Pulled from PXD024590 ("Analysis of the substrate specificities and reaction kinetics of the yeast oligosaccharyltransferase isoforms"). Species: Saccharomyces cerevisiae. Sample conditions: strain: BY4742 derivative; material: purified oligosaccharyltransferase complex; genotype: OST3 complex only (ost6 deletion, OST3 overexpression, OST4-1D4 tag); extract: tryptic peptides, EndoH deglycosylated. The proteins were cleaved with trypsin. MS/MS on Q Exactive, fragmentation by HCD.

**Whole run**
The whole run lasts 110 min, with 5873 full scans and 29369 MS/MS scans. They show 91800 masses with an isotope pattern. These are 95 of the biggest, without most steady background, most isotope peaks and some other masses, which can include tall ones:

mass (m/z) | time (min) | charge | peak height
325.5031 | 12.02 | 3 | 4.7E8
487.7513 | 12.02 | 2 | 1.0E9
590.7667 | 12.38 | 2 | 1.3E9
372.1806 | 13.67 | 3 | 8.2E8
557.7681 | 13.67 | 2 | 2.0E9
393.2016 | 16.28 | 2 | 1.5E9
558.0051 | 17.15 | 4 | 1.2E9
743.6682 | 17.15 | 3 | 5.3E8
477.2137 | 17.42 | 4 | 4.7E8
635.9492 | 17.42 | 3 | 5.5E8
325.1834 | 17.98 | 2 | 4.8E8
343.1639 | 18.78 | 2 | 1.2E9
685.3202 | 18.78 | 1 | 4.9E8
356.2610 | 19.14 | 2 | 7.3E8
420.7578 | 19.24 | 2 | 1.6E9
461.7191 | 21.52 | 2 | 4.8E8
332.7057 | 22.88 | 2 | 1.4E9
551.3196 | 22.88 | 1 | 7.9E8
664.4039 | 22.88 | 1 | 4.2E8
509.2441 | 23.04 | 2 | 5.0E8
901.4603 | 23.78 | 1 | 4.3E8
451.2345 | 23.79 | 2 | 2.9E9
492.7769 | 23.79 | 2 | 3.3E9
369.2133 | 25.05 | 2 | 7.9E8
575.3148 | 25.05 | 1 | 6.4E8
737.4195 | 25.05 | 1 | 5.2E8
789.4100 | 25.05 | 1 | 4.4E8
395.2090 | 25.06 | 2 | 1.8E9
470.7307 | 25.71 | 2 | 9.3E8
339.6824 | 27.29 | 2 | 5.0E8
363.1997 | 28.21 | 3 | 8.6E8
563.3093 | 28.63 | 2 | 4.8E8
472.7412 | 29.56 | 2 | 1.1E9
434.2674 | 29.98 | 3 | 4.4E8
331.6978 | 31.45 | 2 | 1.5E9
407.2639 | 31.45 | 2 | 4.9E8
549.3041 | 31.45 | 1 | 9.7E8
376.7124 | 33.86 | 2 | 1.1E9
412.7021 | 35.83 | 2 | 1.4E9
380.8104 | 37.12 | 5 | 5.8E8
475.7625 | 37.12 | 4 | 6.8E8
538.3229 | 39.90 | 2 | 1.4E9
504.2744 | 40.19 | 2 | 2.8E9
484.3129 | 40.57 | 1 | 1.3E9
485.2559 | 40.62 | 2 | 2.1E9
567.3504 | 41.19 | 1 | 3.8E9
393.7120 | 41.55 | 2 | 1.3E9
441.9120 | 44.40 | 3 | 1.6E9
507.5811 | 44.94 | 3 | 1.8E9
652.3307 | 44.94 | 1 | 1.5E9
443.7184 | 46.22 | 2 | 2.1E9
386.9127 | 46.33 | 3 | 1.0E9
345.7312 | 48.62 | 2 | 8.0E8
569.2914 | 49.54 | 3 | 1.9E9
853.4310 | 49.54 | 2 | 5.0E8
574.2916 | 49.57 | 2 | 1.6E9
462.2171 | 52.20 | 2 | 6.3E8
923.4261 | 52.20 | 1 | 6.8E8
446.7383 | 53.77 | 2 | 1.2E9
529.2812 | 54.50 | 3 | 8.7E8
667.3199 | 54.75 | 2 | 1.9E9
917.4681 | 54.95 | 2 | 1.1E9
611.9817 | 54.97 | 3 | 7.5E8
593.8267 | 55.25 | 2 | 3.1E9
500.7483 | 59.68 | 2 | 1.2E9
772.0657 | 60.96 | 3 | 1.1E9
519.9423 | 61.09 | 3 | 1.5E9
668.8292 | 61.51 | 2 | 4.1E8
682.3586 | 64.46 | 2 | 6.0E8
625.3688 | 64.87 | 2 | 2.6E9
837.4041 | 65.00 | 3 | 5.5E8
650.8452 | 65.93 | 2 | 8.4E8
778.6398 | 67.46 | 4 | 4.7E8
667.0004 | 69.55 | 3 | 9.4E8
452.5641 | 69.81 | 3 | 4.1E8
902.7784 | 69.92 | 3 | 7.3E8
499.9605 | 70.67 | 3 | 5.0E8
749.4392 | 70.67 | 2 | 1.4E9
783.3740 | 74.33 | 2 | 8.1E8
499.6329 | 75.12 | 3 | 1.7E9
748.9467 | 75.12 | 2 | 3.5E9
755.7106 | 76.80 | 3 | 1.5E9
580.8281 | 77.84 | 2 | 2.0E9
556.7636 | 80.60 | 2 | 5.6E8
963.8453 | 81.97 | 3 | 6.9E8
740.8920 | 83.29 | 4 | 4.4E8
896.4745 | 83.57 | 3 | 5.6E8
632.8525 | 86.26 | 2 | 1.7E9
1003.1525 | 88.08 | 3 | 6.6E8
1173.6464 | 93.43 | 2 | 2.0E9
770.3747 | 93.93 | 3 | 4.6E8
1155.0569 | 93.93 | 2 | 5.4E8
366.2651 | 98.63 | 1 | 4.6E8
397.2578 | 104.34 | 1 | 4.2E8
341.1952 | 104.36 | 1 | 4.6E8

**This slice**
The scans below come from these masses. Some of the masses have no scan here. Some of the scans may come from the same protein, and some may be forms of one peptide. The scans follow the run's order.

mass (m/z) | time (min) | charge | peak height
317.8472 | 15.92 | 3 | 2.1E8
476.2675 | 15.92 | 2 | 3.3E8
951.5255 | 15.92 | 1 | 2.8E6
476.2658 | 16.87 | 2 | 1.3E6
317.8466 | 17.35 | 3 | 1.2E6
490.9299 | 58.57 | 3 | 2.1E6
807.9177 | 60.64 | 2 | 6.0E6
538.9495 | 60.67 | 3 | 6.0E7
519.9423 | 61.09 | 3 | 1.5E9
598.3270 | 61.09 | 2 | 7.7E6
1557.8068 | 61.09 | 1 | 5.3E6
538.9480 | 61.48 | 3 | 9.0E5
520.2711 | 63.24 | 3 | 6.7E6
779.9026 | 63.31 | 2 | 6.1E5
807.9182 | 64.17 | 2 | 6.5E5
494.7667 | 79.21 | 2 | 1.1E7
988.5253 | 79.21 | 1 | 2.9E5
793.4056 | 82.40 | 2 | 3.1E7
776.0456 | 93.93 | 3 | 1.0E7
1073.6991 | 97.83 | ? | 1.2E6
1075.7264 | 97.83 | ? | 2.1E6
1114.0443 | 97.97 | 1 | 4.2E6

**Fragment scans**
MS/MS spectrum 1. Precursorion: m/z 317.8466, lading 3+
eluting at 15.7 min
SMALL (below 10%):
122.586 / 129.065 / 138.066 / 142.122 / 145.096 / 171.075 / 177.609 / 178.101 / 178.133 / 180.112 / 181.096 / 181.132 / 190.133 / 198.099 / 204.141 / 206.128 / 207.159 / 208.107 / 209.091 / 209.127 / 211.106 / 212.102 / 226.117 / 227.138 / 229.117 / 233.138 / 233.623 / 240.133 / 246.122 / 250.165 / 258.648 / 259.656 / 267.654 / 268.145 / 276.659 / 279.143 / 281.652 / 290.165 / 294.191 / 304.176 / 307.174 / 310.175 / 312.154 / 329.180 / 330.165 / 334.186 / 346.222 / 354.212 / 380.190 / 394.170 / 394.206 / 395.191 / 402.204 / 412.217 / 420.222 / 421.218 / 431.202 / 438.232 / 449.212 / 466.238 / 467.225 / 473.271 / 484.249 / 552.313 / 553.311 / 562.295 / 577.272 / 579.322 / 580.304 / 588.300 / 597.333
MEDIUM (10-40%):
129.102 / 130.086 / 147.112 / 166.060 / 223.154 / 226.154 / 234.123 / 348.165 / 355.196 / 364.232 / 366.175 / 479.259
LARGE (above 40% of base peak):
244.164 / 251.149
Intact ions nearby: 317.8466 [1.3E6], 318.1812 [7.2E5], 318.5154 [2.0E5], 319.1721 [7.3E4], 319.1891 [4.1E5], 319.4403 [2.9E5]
Candidates, best first: {"IHLDTQPK": "very strong, 99%"}
Fragment annotation: 147.112 (y1), 244.164 (y2), 122.586 (y2++), 473.271 (y4), 588.300 (y5), 251.149 (b2), 364.232 (b3), 479.259 (b4), 240.133 (b4++), 580.304 (b5), 129.102 (y1-H2O), 130.086 (y1-NH3), 226.154 (y2-H2O), 227.138 (y2-NH3), 354.212 (y3-H2O), 355.196 (y3-NH3), 178.101 (y3-NH3++), 233.138 (b2-H2O), 346.222 (b3-H2O), 562.295 (b5-H2O), 281.652 (b5-H2O++), 394.206 (b7-H2O++), 223.154 (a2), 552.313 (a5), 226.117 (internal-QP), 229.117 (internal-LD), 312.154 (internal-LDT-H2O), 330.165 (internal-LDT), 366.175 (internal-HLD), 467.225 (internal-HLDT)

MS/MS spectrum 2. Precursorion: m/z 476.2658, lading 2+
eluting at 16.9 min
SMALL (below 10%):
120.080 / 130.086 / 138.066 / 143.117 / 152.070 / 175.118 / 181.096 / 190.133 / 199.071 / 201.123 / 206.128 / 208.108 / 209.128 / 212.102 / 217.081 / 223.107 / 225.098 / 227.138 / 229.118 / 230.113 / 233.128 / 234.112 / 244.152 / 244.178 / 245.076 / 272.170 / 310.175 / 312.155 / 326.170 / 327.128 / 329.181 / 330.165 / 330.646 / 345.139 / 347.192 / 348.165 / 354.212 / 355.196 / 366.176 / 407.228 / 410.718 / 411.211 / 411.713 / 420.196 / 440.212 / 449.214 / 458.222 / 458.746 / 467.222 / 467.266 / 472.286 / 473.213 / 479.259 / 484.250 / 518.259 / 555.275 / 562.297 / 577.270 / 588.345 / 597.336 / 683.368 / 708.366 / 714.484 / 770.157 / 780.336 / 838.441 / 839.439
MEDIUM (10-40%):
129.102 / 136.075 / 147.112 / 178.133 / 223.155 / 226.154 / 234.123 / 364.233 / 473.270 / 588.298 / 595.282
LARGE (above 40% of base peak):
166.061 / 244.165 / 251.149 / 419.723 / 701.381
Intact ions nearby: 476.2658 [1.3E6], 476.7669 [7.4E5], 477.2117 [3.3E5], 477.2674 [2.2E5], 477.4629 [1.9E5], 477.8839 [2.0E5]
The same neutral mass as scan 1, in a different charge state. The peaks in common include that scan's b2, b3, b4, y1, y2, y4 and y5.
Candidates, best first: {"IHLDTQPK": "very strong, 99%"}
Fragment annotation: 147.112 (y1), 244.165 (y2), 473.270 (y4), 588.298 (y5), 701.381 (y6), 838.441 (y7), 419.723 (y7++), 251.149 (b2), 364.233 (b3), 479.259 (b4), 708.366 (b6), 129.102 (y1-H2O), 130.086 (y1-NH3), 226.154 (y2-H2O), 227.138 (y2-NH3), 354.212 (y3-H2O), 355.196 (y3-NH3), 683.368 (y6-H2O), 410.718 (y7-H2O++), 411.211 (y7-NH3++), 562.297 (b5-H2O), 223.155 (a2), 199.071 (internal-DT-H2O), 201.123 (internal-LD-CO), 212.102 (internal-TQ-H2O), 217.081 (internal-DT), 229.118 (internal-LD), 230.113 (internal-TQ), 312.155 (internal-LDT-H2O), 327.128 (internal-DTQ-H2O), 330.165 (internal-LDT), 345.139 (internal-DTQ), 366.176 (internal-HLD), 458.222 (internal-LDTQ), 467.222 (internal-HLDT), 411.713 (y7-NH3++ isotope)

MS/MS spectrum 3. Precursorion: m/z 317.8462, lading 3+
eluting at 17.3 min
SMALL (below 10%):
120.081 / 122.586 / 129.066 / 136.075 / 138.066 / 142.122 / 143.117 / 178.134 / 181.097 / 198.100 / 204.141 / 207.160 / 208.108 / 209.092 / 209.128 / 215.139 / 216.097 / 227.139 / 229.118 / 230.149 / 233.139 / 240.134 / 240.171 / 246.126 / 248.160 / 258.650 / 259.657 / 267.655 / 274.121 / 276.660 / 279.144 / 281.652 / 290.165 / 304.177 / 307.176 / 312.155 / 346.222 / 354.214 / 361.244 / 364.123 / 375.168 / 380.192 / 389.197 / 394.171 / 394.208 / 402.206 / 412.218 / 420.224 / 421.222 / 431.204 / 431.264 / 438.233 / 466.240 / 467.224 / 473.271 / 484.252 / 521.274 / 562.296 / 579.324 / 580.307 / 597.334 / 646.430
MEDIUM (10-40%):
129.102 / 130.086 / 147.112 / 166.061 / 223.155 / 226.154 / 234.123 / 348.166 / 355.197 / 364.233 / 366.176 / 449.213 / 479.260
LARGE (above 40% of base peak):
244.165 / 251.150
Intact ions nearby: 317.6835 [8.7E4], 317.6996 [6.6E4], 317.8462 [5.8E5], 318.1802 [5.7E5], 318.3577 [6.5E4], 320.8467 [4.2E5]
The same neutral mass as scan 2, in a different charge state and at about the same time. Recurring here: scan 2's b2, b3, b4, y1, y2 and y4.
Candidates, best first: {"IHLDTQPK": "very strong, 99%"}
Fragment annotation: 147.112 (y1), 244.165 (y2), 122.586 (y2++), 473.271 (y4), 251.150 (b2), 364.233 (b3), 479.260 (b4), 240.134 (b4++), 580.307 (b5), 129.102 (y1-H2O), 130.086 (y1-NH3), 226.154 (y2-H2O), 227.139 (y2-NH3), 354.214 (y3-H2O), 355.197 (y3-NH3), 233.139 (b2-H2O), 346.222 (b3-H2O), 562.296 (b5-H2O), 281.652 (b5-H2O++), 394.208 (b7-H2O++), 223.155 (a2), 229.118 (internal-LD), 366.176 (internal-HLD), 467.224 (internal-HLDT)

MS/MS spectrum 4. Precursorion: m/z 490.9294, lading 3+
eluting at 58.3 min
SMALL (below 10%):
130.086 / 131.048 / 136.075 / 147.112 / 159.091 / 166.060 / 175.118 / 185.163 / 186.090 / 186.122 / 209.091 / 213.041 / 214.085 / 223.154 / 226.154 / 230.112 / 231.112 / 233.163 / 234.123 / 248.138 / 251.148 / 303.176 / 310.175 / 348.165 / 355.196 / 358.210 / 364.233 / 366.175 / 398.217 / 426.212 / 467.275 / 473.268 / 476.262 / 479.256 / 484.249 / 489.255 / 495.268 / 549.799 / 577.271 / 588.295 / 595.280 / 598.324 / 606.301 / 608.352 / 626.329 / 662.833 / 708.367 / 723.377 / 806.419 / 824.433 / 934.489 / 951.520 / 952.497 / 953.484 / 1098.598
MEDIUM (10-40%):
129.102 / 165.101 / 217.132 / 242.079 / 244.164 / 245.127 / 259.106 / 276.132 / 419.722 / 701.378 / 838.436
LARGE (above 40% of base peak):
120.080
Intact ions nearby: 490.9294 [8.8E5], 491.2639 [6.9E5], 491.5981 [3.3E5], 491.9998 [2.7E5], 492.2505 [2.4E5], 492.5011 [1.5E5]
Compared with scan 1, the neutral mass is about 519.25 Da heavier. The peaks in common include that scan's y1, y2, y4 and y5.
Candidates, best first: {"FQPFIHLDTQPK": "very strong, 99%"}
Fragment annotation: 147.112 (y1), 244.164 (y2), 473.268 (y4), 588.295 (y5), 701.378 (y6), 838.436 (y7), 419.722 (y7++), 951.520 (y8), 476.262 (y8++), 549.799 (y9++), 598.324 (y10++), 276.132 (b2), 662.833 (b11++), 129.102 (y1-H2O), 130.086 (y1-NH3), 226.154 (y2-H2O), 355.196 (y3-NH3), 934.489 (y8-NH3), 259.106 (b2-NH3), 248.138 (a2), 217.132 (internal-PF-CO), 223.154 (internal-IH-CO), 230.112 (internal-TQ), 245.127 (internal-PF), 251.148 (internal-IH), 358.210 (internal-PFI), 364.233 (internal-IHL), 366.175 (internal-HLD), 398.217 (internal-FIH), 479.256 (internal-IHLD), 495.268 (internal-PFIH), 608.352 (internal-PFIHL), 723.377 (internal-PFIHLD), 120.080 (imm. F)

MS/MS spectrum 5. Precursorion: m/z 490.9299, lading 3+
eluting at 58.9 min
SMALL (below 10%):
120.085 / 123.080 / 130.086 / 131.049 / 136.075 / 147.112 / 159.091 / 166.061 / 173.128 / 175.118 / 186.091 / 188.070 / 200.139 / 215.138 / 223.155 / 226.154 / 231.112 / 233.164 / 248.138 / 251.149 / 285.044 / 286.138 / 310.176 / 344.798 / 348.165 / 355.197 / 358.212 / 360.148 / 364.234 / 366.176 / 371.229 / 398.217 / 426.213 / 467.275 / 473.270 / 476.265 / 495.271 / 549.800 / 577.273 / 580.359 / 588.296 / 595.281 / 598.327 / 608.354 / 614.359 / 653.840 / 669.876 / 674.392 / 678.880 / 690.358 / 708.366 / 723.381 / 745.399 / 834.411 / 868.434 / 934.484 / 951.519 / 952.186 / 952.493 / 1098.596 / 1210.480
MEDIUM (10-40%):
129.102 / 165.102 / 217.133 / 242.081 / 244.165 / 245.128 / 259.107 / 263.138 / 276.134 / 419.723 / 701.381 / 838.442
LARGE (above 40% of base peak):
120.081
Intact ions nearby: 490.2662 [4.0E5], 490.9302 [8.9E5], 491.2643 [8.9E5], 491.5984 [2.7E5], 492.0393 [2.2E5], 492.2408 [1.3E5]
Same precursor as scan 4. Shared peaks include scan 4's y5, y6, y7, y7++, y8, y8++, y9++ and y10++.
Candidates, best first: {"FQPFIHLDTQPK": "very strong, 99%"}
Fragment annotation: 147.112 (y1), 244.165 (y2), 473.270 (y4), 588.296 (y5), 701.381 (y6), 838.442 (y7), 419.723 (y7++), 951.519 (y8), 476.265 (y8++), 1098.596 (y9), 549.800 (y9++), 598.327 (y10++), 276.134 (b2), 129.102 (y1-H2O), 130.086 (y1-NH3), 226.154 (y2-H2O), 355.197 (y3-NH3), 286.138 (y5-NH3++), 259.107 (b2-NH3), 248.138 (a2), 217.133 (internal-PF-CO), 223.155 (internal-IH-CO), 245.128 (internal-PF), 251.149 (internal-IH), 358.212 (internal-PFI), 364.234 (internal-IHL), 366.176 (internal-HLD), 398.217 (internal-FIH), 495.271 (internal-PFIH), 608.354 (internal-PFIHL), 723.381 (internal-PFIHLD), 120.081 (imm. F)

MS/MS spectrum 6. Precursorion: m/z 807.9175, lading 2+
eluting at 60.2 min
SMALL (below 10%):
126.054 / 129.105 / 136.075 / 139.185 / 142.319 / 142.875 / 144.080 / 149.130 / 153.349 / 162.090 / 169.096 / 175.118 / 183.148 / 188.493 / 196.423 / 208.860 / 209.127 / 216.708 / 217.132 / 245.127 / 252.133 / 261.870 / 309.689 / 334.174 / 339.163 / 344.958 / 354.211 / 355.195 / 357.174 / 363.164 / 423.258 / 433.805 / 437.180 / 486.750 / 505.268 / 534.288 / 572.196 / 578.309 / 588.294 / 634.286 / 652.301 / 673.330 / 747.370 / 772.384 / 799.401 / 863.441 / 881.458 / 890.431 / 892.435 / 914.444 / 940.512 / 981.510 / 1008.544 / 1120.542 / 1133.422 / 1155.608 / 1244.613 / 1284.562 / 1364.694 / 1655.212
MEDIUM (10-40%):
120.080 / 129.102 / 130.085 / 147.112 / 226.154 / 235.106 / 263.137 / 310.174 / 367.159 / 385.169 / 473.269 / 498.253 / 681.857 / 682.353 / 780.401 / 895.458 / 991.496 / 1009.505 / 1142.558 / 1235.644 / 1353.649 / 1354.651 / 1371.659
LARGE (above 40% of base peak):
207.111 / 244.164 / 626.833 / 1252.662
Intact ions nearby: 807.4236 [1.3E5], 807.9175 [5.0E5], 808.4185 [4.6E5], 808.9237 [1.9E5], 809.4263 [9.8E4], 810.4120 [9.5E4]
Compared with scan 5, the neutral mass is about 144.05 Da heavier. The peaks in common include that scan's y1, y2, y4 and y5.
Candidates, best first: {"SFQPFIH[Carbamidomethyl]LDTQPK": "strong, 90%"}
Fragment annotation: 147.112 (y1), 244.164 (y2), 473.269 (y4), 588.294 (y5), 895.458 (y7), 1008.544 (y8), 1155.608 (y9), 578.309 (y9++), 1252.662 (y10), 626.833 (y10++), 235.106 (b2), 363.164 (b3), 914.444 (b7), 1142.558 (b9), 1371.659 (b11), 129.102 (y1-H2O), 130.085 (y1-NH3), 226.154 (y2-H2O), 354.211 (y3-H2O), 355.195 (y3-NH3), 1235.644 (y10-NH3), 681.857 (y11-H2O++), 682.353 (y11-NH3++), 505.268 (b8-H2O++), 1353.649 (b11-H2O), 207.111 (a2), 799.401 (p-NH3++), 217.132 (internal-PF-CO), 245.127 (internal-PF), 780.401 (internal-PFIH[Carbamidomethyl]LD), 120.080 (imm. F), 1354.651 (b11-H2O isotope)

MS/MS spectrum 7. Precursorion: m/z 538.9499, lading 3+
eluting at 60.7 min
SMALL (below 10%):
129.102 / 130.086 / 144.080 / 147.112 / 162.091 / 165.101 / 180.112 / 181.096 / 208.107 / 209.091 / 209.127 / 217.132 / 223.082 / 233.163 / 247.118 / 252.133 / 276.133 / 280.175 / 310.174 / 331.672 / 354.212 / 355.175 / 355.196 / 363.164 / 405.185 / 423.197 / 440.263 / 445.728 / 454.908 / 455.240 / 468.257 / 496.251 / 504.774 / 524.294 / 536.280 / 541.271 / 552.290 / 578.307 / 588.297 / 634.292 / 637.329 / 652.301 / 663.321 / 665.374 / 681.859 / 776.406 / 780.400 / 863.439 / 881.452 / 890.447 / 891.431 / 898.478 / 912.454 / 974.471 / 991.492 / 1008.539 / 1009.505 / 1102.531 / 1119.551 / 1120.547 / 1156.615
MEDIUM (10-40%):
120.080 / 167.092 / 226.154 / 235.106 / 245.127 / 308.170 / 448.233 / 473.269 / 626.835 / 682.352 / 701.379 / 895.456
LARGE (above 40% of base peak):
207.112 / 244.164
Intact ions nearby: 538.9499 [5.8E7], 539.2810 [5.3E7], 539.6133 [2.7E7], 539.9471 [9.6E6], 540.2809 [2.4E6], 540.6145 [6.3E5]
The same neutral mass as scan 6, in a different charge state and at about the same time. Recurring here: that scan's y1, y2, y4, y5, y7, y8, y9++ and y10++.
Candidates, best first: {"SFQPFIH[Carbamidomethyl]LDTQPK": "strong, 90%"}
Fragment annotation: 147.112 (y1), 244.164 (y2), 473.269 (y4), 588.297 (y5), 701.379 (y6), 895.456 (y7), 448.233 (y7++), 1008.539 (y8), 504.774 (y8++), 578.307 (y9++), 626.835 (y10++), 235.106 (b2), 363.164 (b3), 129.102 (y1-H2O), 130.086 (y1-NH3), 226.154 (y2-H2O), 354.212 (y3-H2O), 355.196 (y3-NH3), 681.859 (y11-H2O++), 682.352 (y11-NH3++), 207.112 (a2), 217.132 (internal-PF-CO), 245.127 (internal-PF), 276.133 (internal-FQ), 280.175 (internal-IH[Carbamidomethyl]-CO), 308.170 (internal-IH[Carbamidomethyl]), 423.197 (internal-H[Carbamidomethyl]LD), 455.240 (internal-FIH[Carbamidomethyl]), 536.280 (internal-IH[Carbamidomethyl]LD), 552.290 (internal-PFIH[Carbamidomethyl]), 665.374 (internal-PFIH[Carbamidomethyl]L), 780.400 (internal-PFIH[Carbamidomethyl]LD), 120.080 (imm. F)

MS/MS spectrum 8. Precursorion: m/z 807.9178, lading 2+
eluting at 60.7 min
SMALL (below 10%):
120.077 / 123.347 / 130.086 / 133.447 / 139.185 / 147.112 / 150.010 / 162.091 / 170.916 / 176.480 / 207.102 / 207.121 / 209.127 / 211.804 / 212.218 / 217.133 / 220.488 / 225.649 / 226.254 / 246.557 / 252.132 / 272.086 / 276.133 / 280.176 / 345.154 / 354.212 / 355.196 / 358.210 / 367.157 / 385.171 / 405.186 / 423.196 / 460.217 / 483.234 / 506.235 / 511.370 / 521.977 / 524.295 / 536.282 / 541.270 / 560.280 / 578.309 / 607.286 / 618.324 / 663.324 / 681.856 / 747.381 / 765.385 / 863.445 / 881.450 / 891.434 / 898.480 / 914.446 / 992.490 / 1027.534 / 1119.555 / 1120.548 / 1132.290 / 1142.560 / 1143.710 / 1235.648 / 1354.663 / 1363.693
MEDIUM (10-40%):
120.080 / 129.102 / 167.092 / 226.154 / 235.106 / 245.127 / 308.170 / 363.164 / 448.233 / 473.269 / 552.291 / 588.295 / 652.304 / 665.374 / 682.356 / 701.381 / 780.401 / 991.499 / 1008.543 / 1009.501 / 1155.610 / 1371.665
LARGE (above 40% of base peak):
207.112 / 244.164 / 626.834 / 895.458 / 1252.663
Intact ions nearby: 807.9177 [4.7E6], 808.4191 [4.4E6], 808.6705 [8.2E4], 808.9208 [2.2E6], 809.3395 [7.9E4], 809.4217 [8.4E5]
Same precursor as scan 6. Shared peaks include scan 6's y4, y5, y7, y8, y9, y9++, y10 and y10++.
Candidates, best first: {"SFQPFIH[Carbamidomethyl]LDTQPK": "strong, 90%"}
Fragment annotation: 147.112 (y1), 244.164 (y2), 473.269 (y4), 588.295 (y5), 701.381 (y6), 895.458 (y7), 448.233 (y7++), 1008.543 (y8), 1155.610 (y9), 578.309 (y9++), 1252.663 (y10), 626.834 (y10++), 235.106 (b2), 363.164 (b3), 460.217 (b4), 607.286 (b5), 914.446 (b7), 1027.534 (b8), 1142.560 (b9), 1371.665 (b11), 129.102 (y1-H2O), 130.086 (y1-NH3), 226.154 (y2-H2O), 354.212 (y3-H2O), 355.196 (y3-NH3), 618.324 (y10-NH3++), 1363.693 (y11-NH3), 681.856 (y11-H2O++), 682.356 (y11-NH3++), 345.154 (b3-H2O), 207.112 (a2), 217.133 (internal-PF-CO), 245.127 (internal-PF), 276.133 (internal-FQ), 280.176 (internal-IH[Carbamidomethyl]-CO), 308.170 (internal-IH[Carbamidomethyl]), 358.210 (internal-PFI), 423.196 (internal-H[Carbamidomethyl]LD), 536.282 (internal-IH[Carbamidomethyl]LD), 552.291 (internal-PFIH[Carbamidomethyl]), 665.374 (internal-PFIH[Carbamidomethyl]L), 780.401 (internal-PFIH[Carbamidomethyl]LD), 120.080 (imm. F)

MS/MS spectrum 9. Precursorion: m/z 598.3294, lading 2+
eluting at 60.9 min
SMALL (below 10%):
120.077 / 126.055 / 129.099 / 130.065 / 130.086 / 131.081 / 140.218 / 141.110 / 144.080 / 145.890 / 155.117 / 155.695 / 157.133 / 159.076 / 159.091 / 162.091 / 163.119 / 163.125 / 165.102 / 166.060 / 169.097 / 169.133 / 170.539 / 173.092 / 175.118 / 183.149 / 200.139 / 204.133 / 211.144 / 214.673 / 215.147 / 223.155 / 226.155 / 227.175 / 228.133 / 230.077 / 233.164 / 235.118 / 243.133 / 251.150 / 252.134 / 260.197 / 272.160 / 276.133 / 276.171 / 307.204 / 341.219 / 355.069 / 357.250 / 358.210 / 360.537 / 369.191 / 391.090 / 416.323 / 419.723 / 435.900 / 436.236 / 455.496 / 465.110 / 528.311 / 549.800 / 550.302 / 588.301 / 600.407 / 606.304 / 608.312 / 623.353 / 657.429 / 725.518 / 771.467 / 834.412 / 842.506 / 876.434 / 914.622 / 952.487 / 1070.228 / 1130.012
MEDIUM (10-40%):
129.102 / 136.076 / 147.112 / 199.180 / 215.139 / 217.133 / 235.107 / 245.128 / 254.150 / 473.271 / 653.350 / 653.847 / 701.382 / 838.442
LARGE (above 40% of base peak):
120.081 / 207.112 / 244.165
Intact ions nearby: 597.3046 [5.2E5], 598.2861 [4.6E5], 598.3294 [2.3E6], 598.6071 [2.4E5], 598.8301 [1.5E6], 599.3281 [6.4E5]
Compared with scan 1, this peptide measures about 244.13 Da heavier. The peaks in common include that scan's y1, y2, y4 and y5.
Candidates, best first: {"PFIHLDTQPK": "very strong, 99%"}
Fragment annotation: 147.112 (y1), 244.165 (y2), 473.271 (y4), 588.301 (y5), 701.382 (y6), 838.442 (y7), 419.723 (y7++), 549.800 (y9++), 245.128 (b2), 358.210 (b3), 952.487 (b8), 129.102 (y1-H2O), 130.086 (y1-NH3), 226.155 (y2-H2O), 217.133 (a2), 120.081 (imm. F), 550.302 (y9++ isotope)

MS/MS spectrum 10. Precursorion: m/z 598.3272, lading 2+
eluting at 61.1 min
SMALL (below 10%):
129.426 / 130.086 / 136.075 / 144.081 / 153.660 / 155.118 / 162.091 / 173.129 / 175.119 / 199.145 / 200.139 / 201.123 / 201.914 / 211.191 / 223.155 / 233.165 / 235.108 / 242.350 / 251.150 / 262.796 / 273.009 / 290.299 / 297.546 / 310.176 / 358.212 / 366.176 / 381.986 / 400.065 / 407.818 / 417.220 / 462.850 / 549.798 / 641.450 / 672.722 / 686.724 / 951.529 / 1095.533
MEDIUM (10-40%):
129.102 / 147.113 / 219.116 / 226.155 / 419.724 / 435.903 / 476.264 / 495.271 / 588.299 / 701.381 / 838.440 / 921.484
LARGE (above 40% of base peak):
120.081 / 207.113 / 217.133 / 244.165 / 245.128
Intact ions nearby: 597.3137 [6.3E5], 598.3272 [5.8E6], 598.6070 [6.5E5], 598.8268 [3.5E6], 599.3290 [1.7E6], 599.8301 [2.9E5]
The same precursor as scan 9 and at about the same time. Recurring here: scan 9's b3, y1, y2, y5, y6, y7, y7++ and y9++.
Candidates, best first: {"PFIHLDTQPK": "very strong, 99%"}
Fragment annotation: 147.113 (y1), 244.165 (y2), 588.299 (y5), 701.381 (y6), 838.440 (y7), 419.724 (y7++), 951.529 (y8), 476.264 (y8++), 549.798 (y9++), 245.128 (b2), 358.212 (b3), 495.271 (b4), 129.102 (y1-H2O), 130.086 (y1-NH3), 226.155 (y2-H2O), 217.133 (a2), 223.155 (internal-IH-CO), 251.150 (internal-IH), 366.176 (internal-HLD), 120.081 (imm. F)

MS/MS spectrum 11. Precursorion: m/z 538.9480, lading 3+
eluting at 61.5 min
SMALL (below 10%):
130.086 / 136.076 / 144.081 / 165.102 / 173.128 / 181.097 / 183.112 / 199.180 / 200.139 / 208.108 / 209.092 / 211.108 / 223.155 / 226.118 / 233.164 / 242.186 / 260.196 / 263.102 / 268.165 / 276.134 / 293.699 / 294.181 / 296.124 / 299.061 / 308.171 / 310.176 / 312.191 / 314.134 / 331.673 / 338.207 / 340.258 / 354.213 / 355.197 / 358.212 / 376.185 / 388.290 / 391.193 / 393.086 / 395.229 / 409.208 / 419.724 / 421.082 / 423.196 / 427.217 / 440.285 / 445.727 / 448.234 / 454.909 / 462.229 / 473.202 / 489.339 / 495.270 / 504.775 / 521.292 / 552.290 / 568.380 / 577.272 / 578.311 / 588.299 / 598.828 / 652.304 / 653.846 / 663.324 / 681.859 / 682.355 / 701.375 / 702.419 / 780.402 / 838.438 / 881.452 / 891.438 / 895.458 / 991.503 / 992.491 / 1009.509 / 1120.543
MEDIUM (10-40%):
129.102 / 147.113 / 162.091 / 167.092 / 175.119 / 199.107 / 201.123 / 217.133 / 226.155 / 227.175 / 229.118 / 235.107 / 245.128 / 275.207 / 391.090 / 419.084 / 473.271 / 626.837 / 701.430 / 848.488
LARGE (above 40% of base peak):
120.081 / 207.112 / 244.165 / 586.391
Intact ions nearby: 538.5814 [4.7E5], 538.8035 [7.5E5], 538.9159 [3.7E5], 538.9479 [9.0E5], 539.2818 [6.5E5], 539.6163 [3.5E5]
The same neutral mass as scan 8, at another charge. The peaks in common include that scan's y2, y4, y5, y6, y7, y7++, y9++ and y10++.
Candidates, best first: {"SFQPFIH[Carbamidomethyl]LDTQPK": "moderate, 70%"}
Fragment annotation: 147.113 (y1), 244.165 (y2), 473.271 (y4), 588.299 (y5), 701.375 (y6), 895.458 (y7), 448.234 (y7++), 504.775 (y8++), 578.311 (y9++), 626.837 (y10++), 235.107 (b2), 129.102 (y1-H2O), 130.086 (y1-NH3), 226.155 (y2-H2O), 354.213 (y3-H2O), 355.197 (y3-NH3), 681.859 (y11-H2O++), 682.355 (y11-NH3++), 207.112 (a2), 358.212 (internal-PFI), 423.196 (internal-H[Carbamidomethyl]LD), 552.290 (internal-PFIH[Carbamidomethyl]), 780.402 (internal-PFIH[Carbamidomethyl]LD), 120.081 (imm. F)

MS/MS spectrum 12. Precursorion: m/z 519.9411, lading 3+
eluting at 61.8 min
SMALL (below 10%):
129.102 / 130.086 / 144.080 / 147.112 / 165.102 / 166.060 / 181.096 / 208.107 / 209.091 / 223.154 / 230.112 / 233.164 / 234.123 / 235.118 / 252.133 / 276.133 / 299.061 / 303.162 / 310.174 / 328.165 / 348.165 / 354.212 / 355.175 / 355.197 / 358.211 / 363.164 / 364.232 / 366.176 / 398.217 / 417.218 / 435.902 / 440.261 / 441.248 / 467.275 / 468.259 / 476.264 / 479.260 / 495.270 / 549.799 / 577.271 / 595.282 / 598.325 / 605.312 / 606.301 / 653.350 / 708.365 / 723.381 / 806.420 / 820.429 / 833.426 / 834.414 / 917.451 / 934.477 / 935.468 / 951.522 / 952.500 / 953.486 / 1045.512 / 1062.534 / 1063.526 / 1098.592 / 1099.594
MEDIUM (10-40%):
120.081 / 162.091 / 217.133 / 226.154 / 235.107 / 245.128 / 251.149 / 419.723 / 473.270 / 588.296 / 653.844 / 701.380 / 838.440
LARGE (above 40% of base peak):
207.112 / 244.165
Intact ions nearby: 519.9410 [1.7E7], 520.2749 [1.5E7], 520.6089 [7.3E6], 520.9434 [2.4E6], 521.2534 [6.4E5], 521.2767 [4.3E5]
Against scan 6, the neutral mass is about 57.02 Da lighter. The peaks in common include that scan's b2, b3, y1, y2, y4 and y5. Moved by the same mass, divided by the ion's charge: scan 6's y7 to 838.440, y8 to 951.522, y9 to 1098.592, y9++ to 549.799, y10++ to 598.325.
Candidates, best first: {"SFQPFIHLDTQPK": "very strong, 99%"}
Fragment annotation: 147.112 (y1), 244.165 (y2), 473.270 (y4), 588.296 (y5), 701.380 (y6), 838.440 (y7), 419.723 (y7++), 951.522 (y8), 476.264 (y8++), 1098.592 (y9), 549.799 (y9++), 598.325 (y10++), 235.107 (b2), 363.164 (b3), 129.102 (y1-H2O), 130.086 (y1-NH3), 226.154 (y2-H2O), 354.212 (y3-H2O), 355.197 (y3-NH3), 820.429 (y7-H2O), 653.350 (y11-H2O++), 653.844 (y11-NH3++), 952.500 (b8-H2O), 953.486 (b8-NH3), 207.112 (a2), 217.133 (internal-PF-CO), 223.154 (internal-IH-CO), 230.112 (internal-TQ), 245.128 (internal-PF), 251.149 (internal-IH), 276.133 (internal-FQ), 358.211 (internal-PFI), 364.232 (internal-IHL), 366.176 (internal-HLD), 398.217 (internal-FIH), 479.260 (internal-IHLD), 495.270 (internal-PFIH), 723.381 (internal-PFIHLD), 120.081 (imm. F), 1099.594 (y9 isotope)

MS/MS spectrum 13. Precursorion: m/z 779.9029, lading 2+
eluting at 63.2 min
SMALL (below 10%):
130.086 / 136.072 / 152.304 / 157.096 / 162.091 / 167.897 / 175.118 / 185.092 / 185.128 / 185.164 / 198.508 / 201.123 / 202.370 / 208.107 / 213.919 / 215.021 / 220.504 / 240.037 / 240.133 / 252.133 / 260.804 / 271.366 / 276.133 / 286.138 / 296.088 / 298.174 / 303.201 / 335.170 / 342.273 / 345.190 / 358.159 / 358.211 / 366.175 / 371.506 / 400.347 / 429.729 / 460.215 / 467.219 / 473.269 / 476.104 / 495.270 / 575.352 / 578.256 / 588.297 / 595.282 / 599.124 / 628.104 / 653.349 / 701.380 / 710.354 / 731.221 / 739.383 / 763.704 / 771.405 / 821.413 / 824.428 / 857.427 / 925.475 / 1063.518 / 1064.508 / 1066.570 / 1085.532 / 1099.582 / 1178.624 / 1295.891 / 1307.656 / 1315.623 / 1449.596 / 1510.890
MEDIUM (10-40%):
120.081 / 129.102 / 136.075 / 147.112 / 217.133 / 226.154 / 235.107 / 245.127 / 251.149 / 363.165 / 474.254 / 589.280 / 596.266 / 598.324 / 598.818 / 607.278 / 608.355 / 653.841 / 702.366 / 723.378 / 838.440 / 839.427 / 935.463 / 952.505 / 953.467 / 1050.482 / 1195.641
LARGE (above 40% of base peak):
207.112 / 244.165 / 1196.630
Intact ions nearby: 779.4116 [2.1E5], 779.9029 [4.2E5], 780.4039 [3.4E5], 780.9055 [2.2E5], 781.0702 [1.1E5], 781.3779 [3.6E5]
Relative to scan 12, the neutral mass is about 0.99 Da heavier. Recurring here: that scan's b2, b3, y1 and y2. Moved by the same mass: scan 12's y4 to 474.254, y5 to 589.280, y6 to 702.366, y7 to 839.427, y8 to 952.505.
Candidates, best first: {"SFQPFIHLDTQ[Deamidated]PK": "very strong, 98%"}
Fragment annotation: 147.112 (y1), 244.165 (y2), 474.254 (y4), 589.280 (y5), 702.366 (y6), 839.427 (y7), 952.505 (y8), 1099.582 (y9), 1196.630 (y10), 598.818 (y10++), 235.107 (b2), 363.165 (b3), 460.215 (b4), 607.278 (b5), 857.427 (b7), 1085.532 (b9), 1315.623 (b11), 129.102 (y1-H2O), 130.086 (y1-NH3), 226.154 (y2-H2O), 821.413 (y7-H2O), 1178.624 (y10-H2O), 1307.656 (y11-NH3), 653.841 (y11-H2O++), 207.112 (a2), 335.170 (a3), 217.133 (internal-PF-CO), 245.127 (internal-PF), 251.149 (internal-IH), 276.133 (internal-FQ), 358.211 (internal-PFI), 366.175 (internal-HLD), 467.219 (internal-HLDT), 495.270 (internal-PFIH), 608.355 (internal-PFIHL), 723.378 (internal-PFIHLD), 120.081 (imm. F)

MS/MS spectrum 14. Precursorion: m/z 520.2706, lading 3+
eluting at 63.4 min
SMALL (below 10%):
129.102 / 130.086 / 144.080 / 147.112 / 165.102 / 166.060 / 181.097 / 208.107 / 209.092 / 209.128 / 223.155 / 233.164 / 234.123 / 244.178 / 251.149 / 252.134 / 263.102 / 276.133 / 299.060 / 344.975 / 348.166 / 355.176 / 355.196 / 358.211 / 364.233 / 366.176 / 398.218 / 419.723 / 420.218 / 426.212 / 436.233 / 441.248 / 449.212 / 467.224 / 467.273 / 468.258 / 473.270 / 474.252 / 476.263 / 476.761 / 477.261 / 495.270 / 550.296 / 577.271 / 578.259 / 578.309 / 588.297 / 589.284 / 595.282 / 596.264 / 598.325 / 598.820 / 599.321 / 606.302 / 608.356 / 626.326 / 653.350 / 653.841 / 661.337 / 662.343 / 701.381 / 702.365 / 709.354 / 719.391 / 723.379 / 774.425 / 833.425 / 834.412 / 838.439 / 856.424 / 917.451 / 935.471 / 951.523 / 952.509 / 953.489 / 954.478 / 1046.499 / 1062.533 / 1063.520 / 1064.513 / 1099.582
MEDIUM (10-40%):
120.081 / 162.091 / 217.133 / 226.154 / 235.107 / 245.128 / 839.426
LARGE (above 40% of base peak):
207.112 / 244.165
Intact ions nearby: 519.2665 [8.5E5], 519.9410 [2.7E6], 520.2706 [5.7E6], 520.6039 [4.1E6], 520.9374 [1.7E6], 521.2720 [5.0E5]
The same neutral mass as scan 13, at another charge and at about the same time. Shared peaks include that scan's y2, y4, y5, y6, y7, y8, y9 and y10++.
Candidates, best first: {"SFQPFIHLDTQ[Deamidated]PK": "strong, 85%"}
Fragment annotation: 147.112 (y1), 244.165 (y2), 474.252 (y4), 589.284 (y5), 702.365 (y6), 839.426 (y7), 420.218 (y7++), 952.509 (y8), 476.761 (y8++), 1099.582 (y9), 550.296 (y9++), 598.820 (y10++), 235.107 (b2), 129.102 (y1-H2O), 130.086 (y1-NH3), 226.154 (y2-H2O), 355.196 (y3-H2O), 935.471 (y8-NH3), 653.841 (y11-H2O++), 953.489 (b8-NH3), 207.112 (a2), 217.133 (internal-PF-CO), 223.155 (internal-IH-CO), 245.128 (internal-PF), 251.149 (internal-IH), 276.133 (internal-FQ), 358.211 (internal-PFI), 364.233 (internal-IHL), 366.176 (internal-HLD), 398.218 (internal-FIH), 467.224 (internal-HLDT), 495.270 (internal-PFIH), 608.356 (internal-PFIHL), 723.379 (internal-PFIHLD), 120.081 (imm. F), 599.321 (y10++ isotope)

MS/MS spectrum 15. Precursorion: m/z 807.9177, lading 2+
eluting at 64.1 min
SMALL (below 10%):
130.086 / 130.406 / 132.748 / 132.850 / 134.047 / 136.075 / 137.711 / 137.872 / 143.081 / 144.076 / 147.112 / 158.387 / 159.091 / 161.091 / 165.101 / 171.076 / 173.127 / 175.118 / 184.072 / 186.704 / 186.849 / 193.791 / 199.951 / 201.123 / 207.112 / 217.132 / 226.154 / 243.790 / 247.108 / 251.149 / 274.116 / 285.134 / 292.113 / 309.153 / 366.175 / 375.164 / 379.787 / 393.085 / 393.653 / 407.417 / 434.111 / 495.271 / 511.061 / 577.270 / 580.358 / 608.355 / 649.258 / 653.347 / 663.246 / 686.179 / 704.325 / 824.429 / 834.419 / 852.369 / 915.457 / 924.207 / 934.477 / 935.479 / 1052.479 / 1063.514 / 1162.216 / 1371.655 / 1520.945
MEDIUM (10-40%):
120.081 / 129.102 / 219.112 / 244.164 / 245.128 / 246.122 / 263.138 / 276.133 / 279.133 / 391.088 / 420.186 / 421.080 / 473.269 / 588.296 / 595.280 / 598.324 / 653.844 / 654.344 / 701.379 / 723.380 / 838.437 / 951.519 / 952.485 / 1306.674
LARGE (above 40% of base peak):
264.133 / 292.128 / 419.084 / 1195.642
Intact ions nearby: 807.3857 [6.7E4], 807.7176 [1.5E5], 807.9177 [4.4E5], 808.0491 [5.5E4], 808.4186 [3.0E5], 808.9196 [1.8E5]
The same precursor as scan 8, but 3 min later. A modification may sit on another residue here, which would move the fragments between the two sites. The peaks in common include that scan's b11, y1, y2, y4, y5 and y6.
Candidates, best first: {"[Carbamidomethyl]-SFQPFIHLDTQPK": "moderate, 70%"}
Fragment annotation: 147.112 (y1), 244.164 (y2), 473.269 (y4), 588.296 (y5), 701.379 (y6), 838.437 (y7), 951.519 (y8), 1195.642 (y10), 598.324 (y10++), 292.128 (b2), 420.186 (b3), 1371.655 (b11), 129.102 (y1-H2O), 130.086 (y1-NH3), 226.154 (y2-H2O), 1306.674 (y11-NH3), 653.347 (y11-H2O++), 653.844 (y11-NH3++), 274.116 (b2-H2O), 264.133 (a2), 217.132 (internal-PF-CO), 245.128 (internal-PF), 251.149 (internal-IH), 276.133 (internal-FQ), 366.175 (internal-HLD), 495.271 (internal-PFIH), 608.355 (internal-PFIHL), 723.380 (internal-PFIHLD), 120.081 (imm. F), 654.344 (y11-NH3++ isotope)

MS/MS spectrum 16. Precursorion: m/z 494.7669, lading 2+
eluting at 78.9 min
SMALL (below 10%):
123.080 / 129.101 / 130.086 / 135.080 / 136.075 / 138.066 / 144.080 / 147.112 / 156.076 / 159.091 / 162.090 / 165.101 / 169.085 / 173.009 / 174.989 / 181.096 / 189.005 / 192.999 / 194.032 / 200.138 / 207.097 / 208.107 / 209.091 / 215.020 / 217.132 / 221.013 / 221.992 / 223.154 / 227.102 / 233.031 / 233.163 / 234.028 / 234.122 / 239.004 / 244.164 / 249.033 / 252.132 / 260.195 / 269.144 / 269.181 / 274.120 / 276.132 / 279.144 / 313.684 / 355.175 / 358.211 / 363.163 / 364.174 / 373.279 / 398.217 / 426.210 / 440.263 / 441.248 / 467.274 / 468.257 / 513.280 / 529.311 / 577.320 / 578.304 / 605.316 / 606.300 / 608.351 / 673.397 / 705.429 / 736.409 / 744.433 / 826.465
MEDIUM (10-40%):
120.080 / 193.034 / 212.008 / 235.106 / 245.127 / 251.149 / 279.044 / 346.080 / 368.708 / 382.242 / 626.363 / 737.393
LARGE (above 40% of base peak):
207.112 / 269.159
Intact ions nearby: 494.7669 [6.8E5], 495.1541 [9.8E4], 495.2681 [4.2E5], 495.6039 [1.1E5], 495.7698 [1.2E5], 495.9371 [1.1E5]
Compared with scan 12, this peptide measures about 569.28 Da lighter. Recurring here: scan 12's b2 and b3. Moved by the same mass, divided by the ion's charge: scan 12's y7 to 269.159 (y2 here), y8 to 382.242 (y3 here), y9 to 529.311 (y4 here), y10++ to 313.684 (y5++ here).
Candidates, best first: {"SFQPFIHL": "very strong, 98%"}
Fragment annotation: 269.159 (y2), 382.242 (y3), 529.311 (y4), 626.363 (y5), 313.684 (y5++), 235.106 (b2), 363.163 (b3), 251.149 (y2-H2O), 737.393 (y6-NH3), 207.112 (a2), 217.132 (internal-PF-CO), 245.127 (internal-PF), 276.132 (internal-FQ), 358.211 (internal-PFI), 398.217 (internal-FIH), 120.080 (imm. F)

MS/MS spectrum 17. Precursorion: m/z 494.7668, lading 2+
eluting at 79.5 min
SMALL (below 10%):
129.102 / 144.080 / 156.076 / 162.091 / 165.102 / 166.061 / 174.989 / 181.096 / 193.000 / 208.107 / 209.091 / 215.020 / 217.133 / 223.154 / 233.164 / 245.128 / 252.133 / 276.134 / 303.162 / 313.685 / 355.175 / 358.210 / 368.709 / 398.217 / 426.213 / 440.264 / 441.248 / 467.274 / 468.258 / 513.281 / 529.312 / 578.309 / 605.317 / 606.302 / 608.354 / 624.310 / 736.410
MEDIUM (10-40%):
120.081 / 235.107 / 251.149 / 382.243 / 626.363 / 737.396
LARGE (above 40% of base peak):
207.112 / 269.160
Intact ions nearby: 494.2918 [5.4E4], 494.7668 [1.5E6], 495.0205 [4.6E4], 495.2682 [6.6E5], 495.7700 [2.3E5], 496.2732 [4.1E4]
Same precursor as scan 16. Recurring here: that scan's b2, y2, y3, y4, y5 and y5++.
Candidates, best first: {"SFQPFIHL": "very strong, 99%"}
Fragment annotation: 269.160 (y2), 382.243 (y3), 529.312 (y4), 626.363 (y5), 313.685 (y5++), 235.107 (b2), 251.149 (y2-H2O), 737.396 (y6-NH3), 207.112 (a2), 217.133 (internal-PF-CO), 245.128 (internal-PF), 276.134 (internal-FQ), 358.210 (internal-PFI), 398.217 (internal-FIH), 120.081 (imm. F)

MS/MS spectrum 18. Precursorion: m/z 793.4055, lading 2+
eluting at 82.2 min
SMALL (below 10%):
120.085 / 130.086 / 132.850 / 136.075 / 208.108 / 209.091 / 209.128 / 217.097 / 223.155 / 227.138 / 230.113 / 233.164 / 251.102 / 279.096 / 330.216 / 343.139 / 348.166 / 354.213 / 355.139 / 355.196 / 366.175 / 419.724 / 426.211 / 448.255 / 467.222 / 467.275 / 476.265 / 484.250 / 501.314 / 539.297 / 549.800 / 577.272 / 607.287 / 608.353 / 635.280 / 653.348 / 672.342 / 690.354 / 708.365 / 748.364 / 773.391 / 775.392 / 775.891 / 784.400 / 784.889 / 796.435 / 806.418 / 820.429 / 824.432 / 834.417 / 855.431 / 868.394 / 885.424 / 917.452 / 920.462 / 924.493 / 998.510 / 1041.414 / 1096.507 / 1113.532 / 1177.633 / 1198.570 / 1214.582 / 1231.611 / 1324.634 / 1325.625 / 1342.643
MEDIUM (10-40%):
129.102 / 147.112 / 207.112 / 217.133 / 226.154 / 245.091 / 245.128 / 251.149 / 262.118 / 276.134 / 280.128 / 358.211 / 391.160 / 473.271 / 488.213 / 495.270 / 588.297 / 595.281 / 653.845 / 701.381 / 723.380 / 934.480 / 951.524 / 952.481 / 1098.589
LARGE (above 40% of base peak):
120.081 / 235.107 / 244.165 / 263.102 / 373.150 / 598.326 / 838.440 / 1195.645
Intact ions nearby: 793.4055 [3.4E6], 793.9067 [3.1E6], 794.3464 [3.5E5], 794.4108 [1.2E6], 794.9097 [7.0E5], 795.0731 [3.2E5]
Compared with scan 12, the neutral mass is about 27.99 Da heavier. The peaks in common include scan 12's y6, y7, y7++, y8, y8++, y9, y9++ and y10++. Shifted by that mass: scan 12's b2 to 263.102, b3 to 391.160.
Candidates, best first: {"[Formyl]-SFQPFIHLDTQPK": "weak, 60%", "S[Formyl]FQPFIHLDTQPK": "very weak, 25%"}
The peaks do not settle the modification site.
Fragment annotation (top candidate): 147.112 (y1), 244.165 (y2), 473.271 (y4), 588.297 (y5), 701.381 (y6), 838.440 (y7), 419.724 (y7++), 951.524 (y8), 476.265 (y8++), 1098.589 (y9), 549.800 (y9++), 1195.645 (y10), 598.326 (y10++), 263.102 (b2), 391.160 (b3), 488.213 (b4), 635.280 (b5), 748.364 (b6), 885.424 (b7), 998.510 (b8), 1113.532 (b9), 1214.582 (b10), 1342.643 (b11), 129.102 (y1-H2O), 130.086 (y1-NH3), 226.154 (y2-H2O), 227.138 (y2-NH3), 354.213 (y3-H2O), 355.196 (y3-NH3), 820.429 (y7-H2O), 1177.633 (y10-H2O), 653.348 (y11-H2O++), 653.845 (y11-NH3++), 245.091 (b2-H2O), 373.150 (b3-H2O), 868.394 (b7-NH3), 1096.507 (b9-NH3), 1324.634 (b11-H2O), 235.107 (a2), 607.287 (a5), 784.400 (p-H2O++), 784.889 (p-NH3++), 217.133 (internal-PF-CO), 223.155 (internal-IH-CO), 230.113 (internal-TQ), 245.128 (internal-PF), 251.149 (internal-IH), 276.134 (internal-FQ), 358.211 (internal-PFI), 366.175 (internal-HLD), 467.222 (internal-HLDT), 495.270 (internal-PFIH), 608.353 (internal-PFIHL), 723.380 (internal-PFIHLD), 120.081 (imm. F)

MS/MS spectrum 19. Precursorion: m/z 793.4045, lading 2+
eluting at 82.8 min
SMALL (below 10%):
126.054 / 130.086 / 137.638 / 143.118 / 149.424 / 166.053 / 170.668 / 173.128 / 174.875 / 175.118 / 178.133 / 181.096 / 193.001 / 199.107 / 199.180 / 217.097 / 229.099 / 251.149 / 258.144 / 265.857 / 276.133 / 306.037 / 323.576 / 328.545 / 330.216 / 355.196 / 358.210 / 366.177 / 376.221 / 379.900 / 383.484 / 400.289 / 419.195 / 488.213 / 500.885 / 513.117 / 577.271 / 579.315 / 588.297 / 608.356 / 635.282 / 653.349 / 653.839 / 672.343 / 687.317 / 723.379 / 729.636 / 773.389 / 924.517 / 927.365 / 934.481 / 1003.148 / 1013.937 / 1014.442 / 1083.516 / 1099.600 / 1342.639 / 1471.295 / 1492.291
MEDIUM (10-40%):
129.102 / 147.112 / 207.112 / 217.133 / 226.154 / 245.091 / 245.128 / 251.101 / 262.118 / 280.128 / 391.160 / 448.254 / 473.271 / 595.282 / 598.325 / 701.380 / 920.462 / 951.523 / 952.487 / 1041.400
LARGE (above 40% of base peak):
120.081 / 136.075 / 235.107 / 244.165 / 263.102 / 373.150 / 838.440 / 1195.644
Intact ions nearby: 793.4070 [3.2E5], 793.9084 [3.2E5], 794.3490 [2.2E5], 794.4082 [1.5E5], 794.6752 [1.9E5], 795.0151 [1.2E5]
Relative to scan 12, the neutral mass is about 27.99 Da heavier. The peaks in common include that scan's y1, y2, y4, y5, y6, y7, y8 and y10++. Moved by the same mass: scan 12's b2 to 263.102, b3 to 391.160.
Candidates, best first: {"[Formyl]-SFQPFIHLDTQPK": "moderate, 75%", "S[Formyl]FQPFIHLDTQPK": "very weak, 10%"}
The peaks do not settle the modification site.
Fragment annotation (top candidate): 147.112 (y1), 244.165 (y2), 473.271 (y4), 588.297 (y5), 701.380 (y6), 838.440 (y7), 951.523 (y8), 1195.644 (y10), 598.325 (y10++), 263.102 (b2), 391.160 (b3), 488.213 (b4), 635.282 (b5), 1342.639 (b11), 129.102 (y1-H2O), 130.086 (y1-NH3), 226.154 (y2-H2O), 355.196 (y3-NH3), 653.349 (y11-H2O++), 653.839 (y11-NH3++), 245.091 (b2-H2O), 373.150 (b3-H2O), 235.107 (a2), 217.133 (internal-PF-CO), 245.128 (internal-PF), 251.149 (internal-IH), 276.133 (internal-FQ), 358.210 (internal-PFI), 366.177 (internal-HLD), 608.356 (internal-PFIHL), 723.379 (internal-PFIHLD), 120.081 (imm. F)

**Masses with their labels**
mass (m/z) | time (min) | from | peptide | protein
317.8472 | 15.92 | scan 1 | IHLDTQPK | OST5
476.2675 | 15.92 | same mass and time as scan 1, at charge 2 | IHLDTQPK | OST5
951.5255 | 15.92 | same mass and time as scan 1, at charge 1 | IHLDTQPK | OST5
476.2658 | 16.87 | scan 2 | IHLDTQPK | OST5
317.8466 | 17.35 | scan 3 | IHLDTQPK | OST5
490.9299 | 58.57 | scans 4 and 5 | FQPFIHLDTQPK | OST5
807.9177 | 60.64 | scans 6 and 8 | SFQPFIH[Carbamidomethyl]LDTQPK | OST5
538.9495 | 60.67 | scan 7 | SFQPFIH[Carbamidomethyl]LDTQPK | OST5
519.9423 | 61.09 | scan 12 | SFQPFIHLDTQPK | OST5
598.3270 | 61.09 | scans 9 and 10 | PFIHLDTQPK | OST5
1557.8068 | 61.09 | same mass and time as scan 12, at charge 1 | SFQPFIHLDTQPK | OST5
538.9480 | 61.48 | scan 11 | SFQPFIH[Carbamidomethyl]LDTQPK (uncertain) | OST5, if the peptide is right
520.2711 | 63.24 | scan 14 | SFQPFIHLDTQ[Deamidated]PK | OST5
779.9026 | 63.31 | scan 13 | SFQPFIHLDTQ[Deamidated]PK | OST5
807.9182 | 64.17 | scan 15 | [Carbamidomethyl]-SFQPFIHLDTQPK (uncertain) | OST5, if the peptide is right
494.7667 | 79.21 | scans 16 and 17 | SFQPFIHL | OST5
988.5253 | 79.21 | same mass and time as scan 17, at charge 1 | SFQPFIHL | OST5
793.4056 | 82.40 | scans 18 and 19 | [Formyl]-SFQPFIHLDTQPK (site uncertain) | OST5
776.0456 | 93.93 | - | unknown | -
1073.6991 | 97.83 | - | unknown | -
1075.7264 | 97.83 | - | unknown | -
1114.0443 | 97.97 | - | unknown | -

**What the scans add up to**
- Scans 1, 2, 3, 4, 5, 6, 7, 8, 9, 10, 12, 13, 14, 16, 17, 18 and 19: 5 peptides of Dolichyl-diphosphooligosaccharide--protein glycosyltransferase subunit OST5 (OST5, Q92316). These scans cover residues 15-27 of its 86 residues. Scans 11 and 15 may belong here too.